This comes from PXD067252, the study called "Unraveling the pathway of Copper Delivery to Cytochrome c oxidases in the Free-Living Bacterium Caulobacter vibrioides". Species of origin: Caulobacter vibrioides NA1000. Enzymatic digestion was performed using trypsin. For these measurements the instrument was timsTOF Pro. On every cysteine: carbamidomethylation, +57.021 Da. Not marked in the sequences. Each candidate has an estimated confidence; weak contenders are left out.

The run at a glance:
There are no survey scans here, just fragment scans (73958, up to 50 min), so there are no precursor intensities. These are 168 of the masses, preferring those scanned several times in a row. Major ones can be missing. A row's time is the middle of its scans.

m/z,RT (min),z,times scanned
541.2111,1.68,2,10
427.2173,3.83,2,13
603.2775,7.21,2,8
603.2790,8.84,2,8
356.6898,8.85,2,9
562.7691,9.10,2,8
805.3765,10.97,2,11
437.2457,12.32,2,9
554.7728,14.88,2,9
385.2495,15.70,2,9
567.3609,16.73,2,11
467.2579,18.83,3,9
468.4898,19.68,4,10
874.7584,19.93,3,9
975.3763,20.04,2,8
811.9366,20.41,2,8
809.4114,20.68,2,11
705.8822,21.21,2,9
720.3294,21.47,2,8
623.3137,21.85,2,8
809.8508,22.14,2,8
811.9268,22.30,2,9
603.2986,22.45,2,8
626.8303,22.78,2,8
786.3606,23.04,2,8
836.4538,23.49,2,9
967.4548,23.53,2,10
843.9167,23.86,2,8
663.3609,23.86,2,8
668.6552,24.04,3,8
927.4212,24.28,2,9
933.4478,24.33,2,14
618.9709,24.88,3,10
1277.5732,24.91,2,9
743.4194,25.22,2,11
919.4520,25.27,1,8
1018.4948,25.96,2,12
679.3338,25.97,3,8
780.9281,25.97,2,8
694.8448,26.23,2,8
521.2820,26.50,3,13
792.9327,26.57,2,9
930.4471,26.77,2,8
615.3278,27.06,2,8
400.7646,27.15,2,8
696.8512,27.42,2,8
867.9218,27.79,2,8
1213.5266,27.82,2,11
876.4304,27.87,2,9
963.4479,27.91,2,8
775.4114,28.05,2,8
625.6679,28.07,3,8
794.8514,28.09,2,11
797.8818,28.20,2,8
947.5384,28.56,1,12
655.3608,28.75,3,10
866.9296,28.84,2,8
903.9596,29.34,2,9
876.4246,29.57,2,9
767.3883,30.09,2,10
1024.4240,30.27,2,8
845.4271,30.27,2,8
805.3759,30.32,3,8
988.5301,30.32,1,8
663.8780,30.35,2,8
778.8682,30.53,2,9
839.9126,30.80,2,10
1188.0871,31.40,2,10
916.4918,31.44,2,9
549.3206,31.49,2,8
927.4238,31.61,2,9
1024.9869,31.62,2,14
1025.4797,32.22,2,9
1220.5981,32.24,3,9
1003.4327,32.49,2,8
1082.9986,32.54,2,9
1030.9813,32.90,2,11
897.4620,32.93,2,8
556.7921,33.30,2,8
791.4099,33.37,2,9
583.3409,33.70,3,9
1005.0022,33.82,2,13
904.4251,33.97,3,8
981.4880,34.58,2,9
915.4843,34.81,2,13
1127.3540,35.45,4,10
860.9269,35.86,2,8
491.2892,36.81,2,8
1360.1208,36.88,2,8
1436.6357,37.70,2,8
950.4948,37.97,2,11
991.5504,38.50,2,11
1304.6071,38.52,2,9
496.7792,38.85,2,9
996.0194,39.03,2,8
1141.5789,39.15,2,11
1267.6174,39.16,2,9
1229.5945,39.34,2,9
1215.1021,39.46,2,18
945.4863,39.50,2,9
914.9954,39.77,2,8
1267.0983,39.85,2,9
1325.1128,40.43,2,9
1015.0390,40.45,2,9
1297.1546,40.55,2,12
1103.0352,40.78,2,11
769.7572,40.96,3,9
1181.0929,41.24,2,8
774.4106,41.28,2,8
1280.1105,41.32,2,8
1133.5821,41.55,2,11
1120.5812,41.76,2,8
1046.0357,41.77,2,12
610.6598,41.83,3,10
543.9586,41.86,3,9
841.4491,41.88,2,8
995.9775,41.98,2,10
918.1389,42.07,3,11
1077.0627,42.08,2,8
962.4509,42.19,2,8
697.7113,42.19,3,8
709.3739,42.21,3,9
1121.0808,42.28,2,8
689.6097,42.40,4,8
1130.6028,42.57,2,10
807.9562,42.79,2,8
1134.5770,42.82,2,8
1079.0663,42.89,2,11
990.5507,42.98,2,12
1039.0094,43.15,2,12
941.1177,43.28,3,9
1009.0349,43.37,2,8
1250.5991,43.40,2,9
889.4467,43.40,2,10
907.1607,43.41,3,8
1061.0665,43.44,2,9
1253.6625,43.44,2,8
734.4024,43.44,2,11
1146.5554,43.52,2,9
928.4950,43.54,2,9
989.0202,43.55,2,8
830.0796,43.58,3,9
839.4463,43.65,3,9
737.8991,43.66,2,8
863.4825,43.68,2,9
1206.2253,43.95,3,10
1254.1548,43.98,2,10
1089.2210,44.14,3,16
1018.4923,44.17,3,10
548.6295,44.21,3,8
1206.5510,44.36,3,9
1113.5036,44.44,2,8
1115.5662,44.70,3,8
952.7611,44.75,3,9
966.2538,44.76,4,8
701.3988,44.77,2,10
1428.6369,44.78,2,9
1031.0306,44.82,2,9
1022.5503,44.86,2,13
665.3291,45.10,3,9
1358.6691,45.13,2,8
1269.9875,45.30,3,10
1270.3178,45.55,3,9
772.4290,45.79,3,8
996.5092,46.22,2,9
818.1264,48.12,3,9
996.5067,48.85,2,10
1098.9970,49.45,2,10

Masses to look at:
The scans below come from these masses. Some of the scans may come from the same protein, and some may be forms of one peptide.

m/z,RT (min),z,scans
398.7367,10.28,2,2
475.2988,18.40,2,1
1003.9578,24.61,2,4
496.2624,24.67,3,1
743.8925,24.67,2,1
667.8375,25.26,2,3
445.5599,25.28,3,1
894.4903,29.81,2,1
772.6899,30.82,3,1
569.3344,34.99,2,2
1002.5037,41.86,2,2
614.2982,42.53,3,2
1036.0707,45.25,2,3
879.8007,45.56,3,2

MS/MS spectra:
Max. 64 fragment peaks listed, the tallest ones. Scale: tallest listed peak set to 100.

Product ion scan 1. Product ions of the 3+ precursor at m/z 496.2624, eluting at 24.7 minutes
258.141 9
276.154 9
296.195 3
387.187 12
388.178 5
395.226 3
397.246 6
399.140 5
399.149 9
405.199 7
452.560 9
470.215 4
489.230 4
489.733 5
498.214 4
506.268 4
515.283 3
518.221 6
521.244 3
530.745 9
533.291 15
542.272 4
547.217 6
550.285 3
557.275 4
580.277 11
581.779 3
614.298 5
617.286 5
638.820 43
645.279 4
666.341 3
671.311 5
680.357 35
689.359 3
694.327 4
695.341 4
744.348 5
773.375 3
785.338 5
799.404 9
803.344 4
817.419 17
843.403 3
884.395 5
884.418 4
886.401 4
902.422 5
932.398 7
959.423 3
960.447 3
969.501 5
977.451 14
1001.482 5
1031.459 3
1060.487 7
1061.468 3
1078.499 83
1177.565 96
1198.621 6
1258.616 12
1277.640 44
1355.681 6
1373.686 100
ID: LPVVTCHFKEEK - very strong, 99%
Source protein: UPF0246 protein CCNA_03496 (CCNA_03496, B8H5B6)
Assignments:
258.141 9 y(2)-H2O
276.154 9 y(2)
296.195 3 internal PVV
387.187 12 y(3)-H2O
388.178 5 ?
395.226 3 ?
397.246 6 internal PVVT
399.140 5 ?
399.149 9 ?
405.199 7 y(3)
452.560 9 ?
470.215 4 ?
489.230 4 y(7)^2
489.733 5 y(7)^2 iso1
498.214 4 internal VTCH
506.268 4 ?
515.283 3 y(4)-H2O
518.221 6 ?
521.244 3 ?
530.745 9 y(8)-H2O^2
533.291 15 y(4)
542.272 4 internal HFKE
547.217 6 ?
550.285 3 ?
557.275 4 internal PVVTC
580.277 11 y(9)-H2O^2
581.779 3 ?
614.298 5 ?
617.286 5 ?
638.820 43 y(10)^2
645.279 4 ?
666.341 3 ?
671.311 5 ?
680.357 35 y(5)
689.359 3 ?
694.327 4 ?
695.341 4 ?
744.348 5 ?
773.375 3 ?
785.338 5 ?
799.404 9 y(6)-H2O
803.344 4 ?
817.419 17 y(6)
843.403 3 ?
884.395 5 ?
884.418 4 ?
886.401 4 ?
902.422 5 ?
932.398 7 ?
959.423 3 ?
960.447 3 ?
969.501 5 ?
977.451 14 y(7)
1001.482 5 ?
1031.459 3 ?
1060.487 7 y(8)-H2O
1061.468 3 y(8)-NH3
1078.499 83 y(8)
1177.565 96 y(9)
1198.621 6 ?
1258.616 12 y(10)-H2O
1277.640 44 ?
1355.681 6 y(11)-H2O
1373.686 100 y(11)

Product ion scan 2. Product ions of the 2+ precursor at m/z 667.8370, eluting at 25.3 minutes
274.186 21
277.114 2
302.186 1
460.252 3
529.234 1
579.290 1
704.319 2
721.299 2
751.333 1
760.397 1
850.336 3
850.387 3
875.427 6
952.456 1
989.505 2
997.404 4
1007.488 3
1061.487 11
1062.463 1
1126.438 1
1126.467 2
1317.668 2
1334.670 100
ID: LVDRFEDADVR - very strong, 99%
Source protein: Rod shape-determining protein MreD (CCNA_01614, A0A0H3C8E0)
Assignments:
274.186 21 y(2)
277.114 2 ?
302.186 1 ?
460.252 3 y(4)
529.234 1 ?
579.290 1 ?
704.319 2 y(6)
721.299 2 ?
751.333 1 ?
760.397 1 b(6)
850.336 3 ?
850.387 3 ?
875.427 6 b(7)
952.456 1 ?
989.505 2 ?
997.404 4 ?
1007.488 3 y(8)
1061.487 11 b(9)
1062.463 1 ?
1126.438 1 ?
1126.467 2 ?
1317.668 2 ?
1334.670 100 parent

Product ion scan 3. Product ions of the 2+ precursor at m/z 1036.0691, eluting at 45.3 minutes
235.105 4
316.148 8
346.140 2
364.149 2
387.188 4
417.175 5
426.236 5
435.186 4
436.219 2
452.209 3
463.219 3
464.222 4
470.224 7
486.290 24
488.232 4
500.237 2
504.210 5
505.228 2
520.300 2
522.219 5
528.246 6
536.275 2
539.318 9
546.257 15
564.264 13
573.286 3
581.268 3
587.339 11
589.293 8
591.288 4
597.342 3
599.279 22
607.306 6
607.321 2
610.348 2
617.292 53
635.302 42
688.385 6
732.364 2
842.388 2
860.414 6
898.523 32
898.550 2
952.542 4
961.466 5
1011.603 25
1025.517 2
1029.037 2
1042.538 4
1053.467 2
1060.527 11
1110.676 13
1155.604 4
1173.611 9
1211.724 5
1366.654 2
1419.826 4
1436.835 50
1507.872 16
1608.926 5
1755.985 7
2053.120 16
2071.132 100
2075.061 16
ID: SLDFTAPQTVLPLTTPELK - very strong, 99%
Source protein: UPF0246 protein CCNA_03496 (CCNA_03496, B8H5B6)
Assignments:
235.105 4 ?
316.148 8 b(3)
346.140 2 internal DFT-H2O
364.149 2 internal DFT
387.188 4 ?
417.175 5 ?
426.236 5 internal PQTV
435.186 4 internal DFTA
436.219 2 ?
452.209 3 ?
463.219 3 b(4)
464.222 4 ?
470.224 7 ?
486.290 24 y(4)
488.232 4 ?
500.237 2 ?
504.210 5 ?
505.228 2 ?
520.300 2 ?
522.219 5 ?
528.246 6 ?
536.275 2 a(5)
539.318 9 internal PQTVL
546.257 15 b(5)-H2O
564.264 13 b(5)
573.286 3 ?
581.268 3 ?
587.339 11 y(5)
589.293 8 ?
591.288 4 ?
597.342 3 ?
599.279 22 ?
607.306 6 a(6)
607.321 2 ?
610.348 2 ?
617.292 53 b(6)-H2O
635.302 42 b(6)
688.385 6 y(6)
732.364 2 b(7)
842.388 2 ?
860.414 6 b(8)
898.523 32 y(8)
898.550 2 ?
952.542 4 ?
961.466 5 b(9)
1011.603 25 y(9)
1025.517 2 ?
1029.037 2 ?
1042.538 4 ?
1053.467 2 ?
1060.527 11 b(10)
1110.676 13 y(10)
1155.604 4 b(11)-H2O
1173.611 9 b(11)
1211.724 5 y(11)
1366.654 2 ?
1419.826 4 ?
1436.835 50 y(13)
1507.872 16 y(14)
1608.926 5 y(15)
1755.985 7 y(16)
2053.120 16 ?
2071.132 100 parent
2075.061 16 ?

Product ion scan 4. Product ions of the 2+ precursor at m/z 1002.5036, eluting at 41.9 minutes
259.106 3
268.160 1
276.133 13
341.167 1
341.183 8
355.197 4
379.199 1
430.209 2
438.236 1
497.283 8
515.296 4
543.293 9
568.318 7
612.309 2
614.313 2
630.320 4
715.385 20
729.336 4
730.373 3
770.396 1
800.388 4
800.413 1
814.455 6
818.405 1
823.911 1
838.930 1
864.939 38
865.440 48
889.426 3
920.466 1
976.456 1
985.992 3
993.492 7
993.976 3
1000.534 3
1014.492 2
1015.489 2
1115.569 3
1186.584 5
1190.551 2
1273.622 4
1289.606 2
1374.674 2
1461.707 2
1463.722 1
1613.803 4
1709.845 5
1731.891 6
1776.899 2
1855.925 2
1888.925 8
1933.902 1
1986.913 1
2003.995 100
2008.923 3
ID: FQPGLSTSADWVFARPQP - very strong, 99%
Source protein: UPF0246 protein CCNA_03496 (CCNA_03496, B8H5B6)
Assignments:
259.106 3 b(2)-NH3
268.160 1 ?
276.133 13 b(2)
341.167 1 ?
341.183 8 y(3)
355.197 4 internal PGLS
379.199 1 ?
430.209 2 b(4)
438.236 1 ?
497.283 8 y(4)
515.296 4 a(5)
543.293 9 b(5)
568.318 7 y(5)
612.309 2 b(6)-H2O
614.313 2 ?
630.320 4 b(6)
715.385 20 y(6)
729.336 4 ?
730.373 3 ?
770.396 1 ?
800.388 4 b(8)-H2O
800.413 1 ?
814.455 6 y(7)
818.405 1 b(8)
823.911 1 b(15)-NH3^2
838.930 1 ?
864.939 38 y(16)^2
865.440 48 y(16)^2 iso1
889.426 3 b(9)
920.466 1 y(17)-NH3^2
976.456 1 ?
985.992 3 ?
993.492 7 parent-H2O^2
993.976 3 parent-NH3^2
1000.534 3 y(8)
1014.492 2 ?
1015.489 2 ?
1115.569 3 y(9)
1186.584 5 y(10)
1190.551 2 b(11)
1273.622 4 y(11)
1289.606 2 b(12)
1374.674 2 y(12)
1461.707 2 y(13)
1463.722 1 ?
1613.803 4 y(15)-H2O
1709.845 5 ?
1731.891 6 ?
1776.899 2 ?
1855.925 2 ?
1888.925 8 b(17)
1933.902 1 ?
1986.913 1 ?
2003.995 100 parent
2008.923 3 ?

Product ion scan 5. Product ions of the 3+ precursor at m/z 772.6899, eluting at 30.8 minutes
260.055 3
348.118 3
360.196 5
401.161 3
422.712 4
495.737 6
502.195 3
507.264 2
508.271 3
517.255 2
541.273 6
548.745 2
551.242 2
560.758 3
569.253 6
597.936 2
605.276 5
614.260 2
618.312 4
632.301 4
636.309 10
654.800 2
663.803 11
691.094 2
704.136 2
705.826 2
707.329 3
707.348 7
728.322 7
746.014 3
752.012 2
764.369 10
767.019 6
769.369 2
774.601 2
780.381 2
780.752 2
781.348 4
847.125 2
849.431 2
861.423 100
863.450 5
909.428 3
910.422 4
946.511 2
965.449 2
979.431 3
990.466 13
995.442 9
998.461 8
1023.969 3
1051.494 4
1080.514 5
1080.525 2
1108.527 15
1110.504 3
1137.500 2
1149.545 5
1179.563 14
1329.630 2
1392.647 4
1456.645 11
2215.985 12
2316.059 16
ID: VDGDITHEQLAM(ox)EPGAEFQGR - very strong, 99%
Source protein: Bactofilin B BacB (bacB, A0A0H3CDZ6)
Assignments:
260.055 3 ?
348.118 3 ?
360.196 5 y(3)
401.161 3 ?
422.712 4 ?
495.737 6 y(9)^2
502.195 3 ?
507.264 2 y(4)
508.271 3 ?
517.255 2 ?
541.273 6 ?
548.745 2 ?
551.242 2 ?
560.758 3 ?
569.253 6 y(10)^2
597.936 2 ?
605.276 5 ?
614.260 2 ?
618.312 4 ?
632.301 4 ?
636.309 10 y(5)
654.800 2 b(12)-H2O^2
663.803 11 b(12)^2
691.094 2 ?
704.136 2 ?
705.826 2 ?
707.329 3 ?
707.348 7 y(6)
728.322 7 b(13)^2
746.014 3 ?
752.012 2 ?
764.369 10 y(7)
767.019 6 parent-NH3^3
769.369 2 ?
774.601 2 ?
780.381 2 ?
780.752 2 ?
781.348 4 y(14)-NH3^2
847.125 2 ?
849.431 2 ?
861.423 100 y(8)
863.450 5 ?
909.428 3 ?
910.422 4 ?
946.511 2 ?
965.449 2 y(17)^2
979.431 3 ?
990.466 13 y(9)
995.442 9 b(9)
998.461 8 ?
1023.969 3 ?
1051.494 4 y(19)^2
1080.514 5 ?
1080.525 2 a(10)
1108.527 15 b(10)
1110.504 3 ?
1137.500 2 y(10)
1149.545 5 ?
1179.563 14 b(11)
1329.630 2 ?
1392.647 4 ?
1456.645 11 ?
2215.985 12 ?
2316.059 16 parent

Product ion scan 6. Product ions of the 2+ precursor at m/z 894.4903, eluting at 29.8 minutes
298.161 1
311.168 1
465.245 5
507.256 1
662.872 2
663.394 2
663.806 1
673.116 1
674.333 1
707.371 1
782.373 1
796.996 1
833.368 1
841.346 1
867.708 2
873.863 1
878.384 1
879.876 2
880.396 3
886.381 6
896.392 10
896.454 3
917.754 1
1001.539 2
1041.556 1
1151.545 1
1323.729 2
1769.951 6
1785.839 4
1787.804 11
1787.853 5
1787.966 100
ID: EVVHPPKPELSLSEAR - weak, 60%
Source protein: Molecular chaperone DnaJ (CA606_02590, A0A290MGX9), if the peptide is right
Assignments:
298.161 1 ?
311.168 1 ?
465.245 5 b(4)
507.256 1 ?
662.872 2 ?
663.394 2 ?
663.806 1 ?
673.116 1 ?
674.333 1 ?
707.371 1 ?
782.373 1 ?
796.996 1 ?
833.368 1 ?
841.346 1 ?
867.708 2 ?
873.863 1 ?
878.384 1 ?
879.876 2 ?
880.396 3 ?
886.381 6 ?
896.392 10 ?
896.454 3 ?
917.754 1 ?
1001.539 2 y(9)
1041.556 1 ?
1151.545 1 ?
1323.729 2 y(12)
1769.951 6 ?
1785.839 4 ?
1787.804 11 ?
1787.853 5 ?
1787.966 100 parent

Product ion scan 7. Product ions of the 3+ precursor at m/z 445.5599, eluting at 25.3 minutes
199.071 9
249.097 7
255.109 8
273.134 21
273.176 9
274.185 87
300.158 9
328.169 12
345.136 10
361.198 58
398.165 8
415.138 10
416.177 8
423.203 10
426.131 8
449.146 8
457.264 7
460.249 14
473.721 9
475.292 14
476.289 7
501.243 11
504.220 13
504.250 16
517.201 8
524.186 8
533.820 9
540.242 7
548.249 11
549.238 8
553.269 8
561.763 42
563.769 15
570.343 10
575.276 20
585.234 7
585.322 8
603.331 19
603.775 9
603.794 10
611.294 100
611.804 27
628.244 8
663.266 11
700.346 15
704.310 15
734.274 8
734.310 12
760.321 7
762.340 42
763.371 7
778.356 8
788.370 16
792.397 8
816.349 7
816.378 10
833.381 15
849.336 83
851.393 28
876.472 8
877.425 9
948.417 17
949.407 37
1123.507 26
The same neutral mass as scan 2, at another charge and at about the same time. Recurring here: scan 2's y(2), y(4) and y(6).
ID: LVDRFEDADVR - very strong, 99%
Source protein: Rod shape-determining protein MreD (CCNA_01614, A0A0H3C8E0)
Assignments:
199.071 9 ?
249.097 7 ?
255.109 8 ?
273.134 21 ?
273.176 9 ?
274.185 87 y(2)
300.158 9 ?
328.169 12 ?
345.136 10 ?
361.198 58 ?
398.165 8 ?
415.138 10 ?
416.177 8 ?
423.203 10 ?
426.131 8 ?
449.146 8 ?
457.264 7 ?
460.249 14 y(4)
473.721 9 ?
475.292 14 ?
476.289 7 ?
501.243 11 ?
504.220 13 ?
504.250 16 y(8)^2
517.201 8 ?
524.186 8 ?
533.820 9 ?
540.242 7 ?
548.249 11 ?
549.238 8 ?
553.269 8 ?
561.763 42 y(9)^2
563.769 15 ?
570.343 10 ?
575.276 20 y(5)
585.234 7 ?
585.322 8 ?
603.331 19 ?
603.775 9 ?
603.794 10 ?
611.294 100 y(10)^2
611.804 27 ?
628.244 8 ?
663.266 11 ?
700.346 15 ?
704.310 15 y(6)
734.274 8 ?
734.310 12 ?
760.321 7 ?
762.340 42 ?
763.371 7 ?
778.356 8 ?
788.370 16 ?
792.397 8 ?
816.349 7 ?
816.378 10 ?
833.381 15 y(7)-H2O
849.336 83 ?
851.393 28 y(7)
876.472 8 ?
877.425 9 ?
948.417 17 ?
949.407 37 ?
1123.507 26 ?

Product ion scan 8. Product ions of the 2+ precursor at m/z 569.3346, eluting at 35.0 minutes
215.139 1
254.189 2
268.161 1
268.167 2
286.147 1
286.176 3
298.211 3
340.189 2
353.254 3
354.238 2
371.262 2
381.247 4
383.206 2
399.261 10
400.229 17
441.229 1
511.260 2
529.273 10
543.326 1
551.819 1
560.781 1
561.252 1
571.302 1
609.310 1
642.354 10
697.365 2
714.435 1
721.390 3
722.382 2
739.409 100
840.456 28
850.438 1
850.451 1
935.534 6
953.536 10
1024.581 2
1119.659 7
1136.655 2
ID: LALTPLEPQR - very strong, 99%
Source protein: Bactofilin B BacB (bacB, A0A0H3CDZ6)
Assignments:
215.139 1 internal LT
254.189 2 ?
268.161 1 ?
268.167 2 internal ALT-H2O
286.147 1 y(2)-NH3
286.176 3 internal ALT
298.211 3 b(3)
340.189 2 internal PLE
353.254 3 ?
354.238 2 ?
371.262 2 a(4)
381.247 4 b(4)-H2O
383.206 2 y(3)-NH3
399.261 10 b(4)
400.229 17 y(3)
441.229 1 ?
511.260 2 y(4)-H2O
529.273 10 y(4)
543.326 1 ?
551.819 1 ?
560.781 1 ?
561.252 1 ?
571.302 1 ?
609.310 1 ?
642.354 10 y(5)
697.365 2 ?
714.435 1 ?
721.390 3 y(6)-H2O
722.382 2 y(6)-NH3
739.409 100 y(6)
840.456 28 y(7)
850.438 1 ?
850.451 1 ?
935.534 6 y(8)-H2O
953.536 10 y(8)
1024.581 2 y(9)
1119.659 7 ?
1136.655 2 ?

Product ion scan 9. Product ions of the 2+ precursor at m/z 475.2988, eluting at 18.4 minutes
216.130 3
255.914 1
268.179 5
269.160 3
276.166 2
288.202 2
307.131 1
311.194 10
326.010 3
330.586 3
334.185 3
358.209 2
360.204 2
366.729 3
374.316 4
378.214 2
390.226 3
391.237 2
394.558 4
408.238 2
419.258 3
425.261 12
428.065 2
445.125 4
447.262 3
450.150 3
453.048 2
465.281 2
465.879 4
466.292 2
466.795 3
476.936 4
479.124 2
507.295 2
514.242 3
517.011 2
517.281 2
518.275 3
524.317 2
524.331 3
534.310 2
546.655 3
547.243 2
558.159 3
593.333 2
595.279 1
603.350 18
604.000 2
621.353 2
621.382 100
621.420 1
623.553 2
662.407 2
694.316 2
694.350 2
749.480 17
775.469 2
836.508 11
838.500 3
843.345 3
ID: LSKPVHLR - very strong, 99%
Source protein: Two-component receiver protein CpdR (cpdR, A0A0H3C5J9)
Assignments:
216.130 3 ?
255.914 1 ?
268.179 5 ?
269.160 3 ?
276.166 2 ?
288.202 2 y(2)
307.131 1 ?
311.194 10 y(5)^2
326.010 3 ?
330.586 3 ?
334.185 3 internal PVH
358.209 2 ?
360.204 2 ?
366.729 3 y(6)-NH3^2
374.316 4 ?
378.214 2 ?
390.226 3 ?
391.237 2 ?
394.558 4 ?
408.238 2 y(3)-NH3
419.258 3 ?
425.261 12 y(3)
428.065 2 ?
445.125 4 ?
447.262 3 ?
450.150 3 ?
453.048 2 ?
465.281 2 ?
465.879 4 ?
466.292 2 parent-H2O^2
466.795 3 parent-H2O^2 iso1
476.936 4 ?
479.124 2 ?
507.295 2 ?
514.242 3 ?
517.011 2 ?
517.281 2 ?
518.275 3 ?
524.317 2 ?
524.331 3 y(4)
534.310 2 ?
546.655 3 ?
547.243 2 ?
558.159 3 ?
593.333 2 ?
595.279 1 ?
603.350 18 ?
604.000 2 ?
621.353 2 ?
621.382 100 y(5)
621.420 1 ?
623.553 2 ?
662.407 2 ?
694.316 2 ?
694.350 2 ?
749.480 17 y(6)
775.469 2 ?
836.508 11 y(7)
838.500 3 ?
843.345 3 ?

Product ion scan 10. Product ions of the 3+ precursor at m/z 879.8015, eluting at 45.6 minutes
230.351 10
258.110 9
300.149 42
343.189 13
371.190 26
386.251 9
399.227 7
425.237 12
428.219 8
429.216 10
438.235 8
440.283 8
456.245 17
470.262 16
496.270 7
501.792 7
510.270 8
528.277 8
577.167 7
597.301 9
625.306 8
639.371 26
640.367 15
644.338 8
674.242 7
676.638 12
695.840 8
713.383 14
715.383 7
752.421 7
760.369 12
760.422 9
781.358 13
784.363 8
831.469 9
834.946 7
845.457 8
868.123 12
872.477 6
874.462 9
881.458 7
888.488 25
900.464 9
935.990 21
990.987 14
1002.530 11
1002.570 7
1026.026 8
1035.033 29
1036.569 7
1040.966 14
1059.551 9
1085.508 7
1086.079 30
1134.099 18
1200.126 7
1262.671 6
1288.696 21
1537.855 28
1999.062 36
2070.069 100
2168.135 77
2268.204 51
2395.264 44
ID: IEGAVVAQAMEIHGMVIGAVTAQSVR - strong, 90%
Source protein: Bactofilin B BacB (bacB, A0A0H3CDZ6)
Assignments:
230.351 10 ?
258.110 9 internal EGA
300.149 42 ?
343.189 13 ?
371.190 26 b(4)
386.251 9 ?
399.227 7 ?
425.237 12 ?
428.219 8 ?
429.216 10 ?
438.235 8 ?
440.283 8 ?
456.245 17 ?
470.262 16 b(5)
496.270 7 ?
501.792 7 ?
510.270 8 ?
528.277 8 ?
577.167 7 ?
597.301 9 ?
625.306 8 ?
639.371 26 ?
640.367 15 b(7)
644.338 8 y(6)-NH3
674.242 7 ?
676.638 12 ?
695.840 8 ?
713.383 14 y(14)^2
715.383 7 ?
752.421 7 ?
760.369 12 b(15)-H2O^2
760.422 9 y(7)
781.358 13 ?
784.363 8 ?
831.469 9 y(8)
834.946 7 ?
845.457 8 ?
868.123 12 ?
872.477 6 ?
874.462 9 ?
881.458 7 ?
888.488 25 y(9)
900.464 9 ?
935.990 21 ?
990.987 14 y(19)-NH3^2
1002.530 11 ?
1002.570 7 ?
1026.026 8 y(20)-H2O^2
1035.033 29 y(20)^2
1036.569 7 ?
1040.966 14 ?
1059.551 9 ?
1085.508 7 ?
1086.079 30 ?
1134.099 18 y(22)^2
1200.126 7 ?
1262.671 6 y(25)^2
1288.696 21 y(13)
1537.855 28 ?
1999.062 36 ?
2070.069 100 ?
2168.135 77 y(21)
2268.204 51 ?
2395.264 44 y(24)

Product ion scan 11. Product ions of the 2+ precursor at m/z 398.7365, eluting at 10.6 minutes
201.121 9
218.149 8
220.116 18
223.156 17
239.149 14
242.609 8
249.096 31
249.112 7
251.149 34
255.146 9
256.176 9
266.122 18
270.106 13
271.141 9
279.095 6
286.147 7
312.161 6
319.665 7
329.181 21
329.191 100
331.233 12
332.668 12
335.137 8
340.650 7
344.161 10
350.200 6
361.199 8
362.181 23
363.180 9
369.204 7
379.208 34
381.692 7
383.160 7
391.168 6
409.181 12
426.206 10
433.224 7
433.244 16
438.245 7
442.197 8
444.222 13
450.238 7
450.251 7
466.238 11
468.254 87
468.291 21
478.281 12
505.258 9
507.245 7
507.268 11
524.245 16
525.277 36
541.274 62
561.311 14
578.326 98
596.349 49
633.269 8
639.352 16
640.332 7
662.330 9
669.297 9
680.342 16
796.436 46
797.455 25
ID: TVQHIAK - strong, 85%
Source protein: Acylamino-acid-releasing enzyme (CCNA_03839, A0A0H3CEH6)
Assignments:
201.121 9 b(2)
218.149 8 y(2)
220.116 18 ?
223.156 17 ?
239.149 14 ?
242.609 8 ?
249.096 31 ?
249.112 7 ?
251.149 34 ?
255.146 9 ?
256.176 9 ?
266.122 18 ?
270.106 13 ?
271.141 9 ?
279.095 6 ?
286.147 7 ?
312.161 6 ?
319.665 7 ?
329.181 21 b(3)
329.191 100 ?
331.233 12 y(3)
332.668 12 ?
335.137 8 ?
340.650 7 ?
344.161 10 ?
350.200 6 ?
361.199 8 ?
362.181 23 ?
363.180 9 ?
369.204 7 ?
379.208 34 ?
381.692 7 ?
383.160 7 ?
391.168 6 ?
409.181 12 ?
426.206 10 ?
433.224 7 ?
433.244 16 ?
438.245 7 a(4)
442.197 8 ?
444.222 13 ?
450.238 7 ?
450.251 7 ?
466.238 11 b(4)
468.254 87 ?
468.291 21 y(4)
478.281 12 ?
505.258 9 ?
507.245 7 ?
507.268 11 ?
524.245 16 ?
525.277 36 ?
541.274 62 ?
561.311 14 b(5)-H2O
578.326 98 ?
596.349 49 y(5)
633.269 8 ?
639.352 16 ?
640.332 7 ?
662.330 9 ?
669.297 9 ?
680.342 16 ?
796.436 46 ?
797.455 25 ?

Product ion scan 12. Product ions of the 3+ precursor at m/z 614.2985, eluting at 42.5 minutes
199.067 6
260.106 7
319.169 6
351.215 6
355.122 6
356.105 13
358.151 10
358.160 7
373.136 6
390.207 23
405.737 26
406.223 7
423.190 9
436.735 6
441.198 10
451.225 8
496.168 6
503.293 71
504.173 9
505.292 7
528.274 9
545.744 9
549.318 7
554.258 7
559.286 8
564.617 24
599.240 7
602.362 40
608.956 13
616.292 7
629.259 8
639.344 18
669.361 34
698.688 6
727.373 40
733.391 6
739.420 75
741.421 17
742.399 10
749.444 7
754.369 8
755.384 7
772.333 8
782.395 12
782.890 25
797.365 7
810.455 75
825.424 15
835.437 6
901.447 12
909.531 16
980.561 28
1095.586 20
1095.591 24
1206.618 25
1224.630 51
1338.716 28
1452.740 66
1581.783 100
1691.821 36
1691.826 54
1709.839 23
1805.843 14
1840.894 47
ID: MQEDLEDAVAHVLASGR - very strong, 99%
Source protein: Acylamino-acid-releasing enzyme (CCNA_03839, A0A0H3CEH6)
Assignments:
199.067 6 ?
260.106 7 b(2)
319.169 6 y(3)
351.215 6 ?
355.122 6 internal QED-H2O
356.105 13 ?
358.151 10 ?
358.160 7 internal EDL
373.136 6 internal QED
390.207 23 y(4)
405.737 26 ?
406.223 7 ?
423.190 9 ?
436.735 6 ?
441.198 10 ?
451.225 8 ?
496.168 6 ?
503.293 71 y(5)
504.173 9 b(4)
505.292 7 ?
528.274 9 ?
545.744 9 ?
549.318 7 ?
554.258 7 ?
559.286 8 ?
564.617 24 ?
599.240 7 ?
602.362 40 y(6)
608.956 13 ?
616.292 7 ?
629.259 8 ?
639.344 18 ?
669.361 34 y(13)^2
698.688 6 ?
727.373 40 ?
733.391 6 ?
739.420 75 y(7)
741.421 17 ?
742.399 10 ?
749.444 7 ?
754.369 8 ?
755.384 7 ?
772.333 8 ?
782.395 12 y(15)-H2O^2
782.890 25 ?
797.365 7 ?
810.455 75 y(8)
825.424 15 ?
835.437 6 ?
901.447 12 ?
909.531 16 y(9)
980.561 28 y(10)
1095.586 20 ?
1095.591 24 y(11)
1206.618 25 y(12)-H2O
1224.630 51 y(12)
1338.716 28 ?
1452.740 66 y(14)
1581.783 100 y(15)
1691.821 36 ?
1691.826 54 y(16)-H2O
1709.839 23 y(16)
1805.843 14 ?
1840.894 47 ?

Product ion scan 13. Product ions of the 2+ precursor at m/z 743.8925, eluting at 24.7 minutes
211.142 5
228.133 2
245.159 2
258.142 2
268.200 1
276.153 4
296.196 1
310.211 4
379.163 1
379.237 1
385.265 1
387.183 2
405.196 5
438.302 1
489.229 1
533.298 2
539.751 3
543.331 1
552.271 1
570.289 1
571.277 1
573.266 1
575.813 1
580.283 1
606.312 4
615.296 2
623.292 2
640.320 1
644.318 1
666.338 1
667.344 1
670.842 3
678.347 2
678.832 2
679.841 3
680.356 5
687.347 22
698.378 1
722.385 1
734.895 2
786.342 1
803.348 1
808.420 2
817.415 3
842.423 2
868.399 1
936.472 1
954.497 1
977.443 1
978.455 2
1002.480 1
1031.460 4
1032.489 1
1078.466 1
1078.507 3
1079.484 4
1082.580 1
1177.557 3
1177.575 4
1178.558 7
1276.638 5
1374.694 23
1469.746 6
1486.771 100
The same neutral mass as scan 1, at another charge and at about the same time. Shared peaks include that scan's y(3), y(4), y(5), y(6), y(7), y(7)^2, y(8) and y(9).
ID: LPVVTCHFKEEK - very strong, 99%
Source protein: UPF0246 protein CCNA_03496 (CCNA_03496, B8H5B6)
Assignments:
211.142 5 b(2)
228.133 2 ?
245.159 2 ?
258.142 2 y(2)-H2O
268.200 1 ?
276.153 4 y(2)
296.196 1 internal PVV
310.211 4 b(3)
379.163 1 ?
379.237 1 ?
385.265 1 ?
387.183 2 y(3)-H2O
405.196 5 y(3)
438.302 1 ?
489.229 1 y(7)^2
533.298 2 y(4)
539.751 3 y(8)^2
543.331 1 ?
552.271 1 ?
570.289 1 ?
571.277 1 ?
573.266 1 ?
575.813 1 ?
580.283 1 y(9)-H2O^2
606.312 4 b(10)^2
615.296 2 ?
623.292 2 ?
640.320 1 ?
644.318 1 ?
666.338 1 ?
667.344 1 ?
670.842 3 b(11)^2
678.347 2 y(11)-H2O^2
678.832 2 y(11)-NH3^2
679.841 3 ?
680.356 5 y(5)
687.347 22 y(11)^2
698.378 1 ?
722.385 1 ?
734.895 2 parent-H2O^2
786.342 1 ?
803.348 1 ?
808.420 2 ?
817.415 3 y(6)
842.423 2 ?
868.399 1 ?
936.472 1 b(8)-H2O
954.497 1 b(8)
977.443 1 y(7)
978.455 2 ?
1002.480 1 ?
1031.460 4 ?
1032.489 1 ?
1078.466 1 ?
1078.507 3 y(8)
1079.484 4 ?
1082.580 1 b(9)
1177.557 3 ?
1177.575 4 y(9)
1178.558 7 ?
1276.638 5 y(10)
1374.694 23 ?
1469.746 6 ?
1486.771 100 parent

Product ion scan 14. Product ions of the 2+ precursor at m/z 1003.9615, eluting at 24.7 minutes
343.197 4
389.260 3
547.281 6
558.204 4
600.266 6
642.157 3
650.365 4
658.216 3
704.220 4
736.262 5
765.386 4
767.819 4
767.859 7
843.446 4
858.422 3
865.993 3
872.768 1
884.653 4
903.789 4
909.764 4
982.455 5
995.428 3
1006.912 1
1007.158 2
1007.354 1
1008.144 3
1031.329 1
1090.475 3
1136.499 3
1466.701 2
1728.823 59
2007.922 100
ID: unidentified

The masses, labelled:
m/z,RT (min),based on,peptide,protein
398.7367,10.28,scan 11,TVQHIAK,Acylamino-acid-releasing enzyme (A0A0H3CEH6)
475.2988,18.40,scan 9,LSKPVHLR,cpdR
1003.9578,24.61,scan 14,unlabelled,-
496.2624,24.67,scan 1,LPVVTCHFKEEK,CCNA_03496
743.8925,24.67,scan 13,LPVVTCHFKEEK,CCNA_03496
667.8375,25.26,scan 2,LVDRFEDADVR,Rod shape-determining protein MreD (A0A0H3C8E0)
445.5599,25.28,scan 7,LVDRFEDADVR,Rod shape-determining protein MreD (A0A0H3C8E0)
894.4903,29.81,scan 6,EVVHPPKPELSLSEAR (uncertain),"Molecular chaperone DnaJ (A0A290MGX9), if the peptide is right"
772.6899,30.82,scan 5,VDGDITHEQLAM(ox)EPGAEFQGR,bacB
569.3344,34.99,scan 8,LALTPLEPQR,bacB
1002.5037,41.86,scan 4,FQPGLSTSADWVFARPQP,CCNA_03496
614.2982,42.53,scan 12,MQEDLEDAVAHVLASGR,Acylamino-acid-releasing enzyme (A0A0H3CEH6)
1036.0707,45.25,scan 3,SLDFTAPQTVLPLTTPELK,CCNA_03496
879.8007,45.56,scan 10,IEGAVVAQAMEIHGMVIGAVTAQSVR,bacB

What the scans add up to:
- Scans 1, 3, 4 and 13: 3 peptides of UPF0246 protein CCNA_03496 (CCNA_03496, B8H5B6). These scans cover residues 10-28, 184-195 and 238-255 of its 255 residues.
- Scans 5, 8 and 10: 3 peptides of Bactofilin B BacB (bacB, A0A0H3CDZ6). These scans cover residues 12-21, 86-111 and 118-138 of its 180 residues.
- Scans 11 and 12: 2 peptides of Acylamino-acid-releasing enzyme (CCNA_03839, A0A0H3CEH6). These scans cover residues 495-511 and 658-664 of its 667 residues.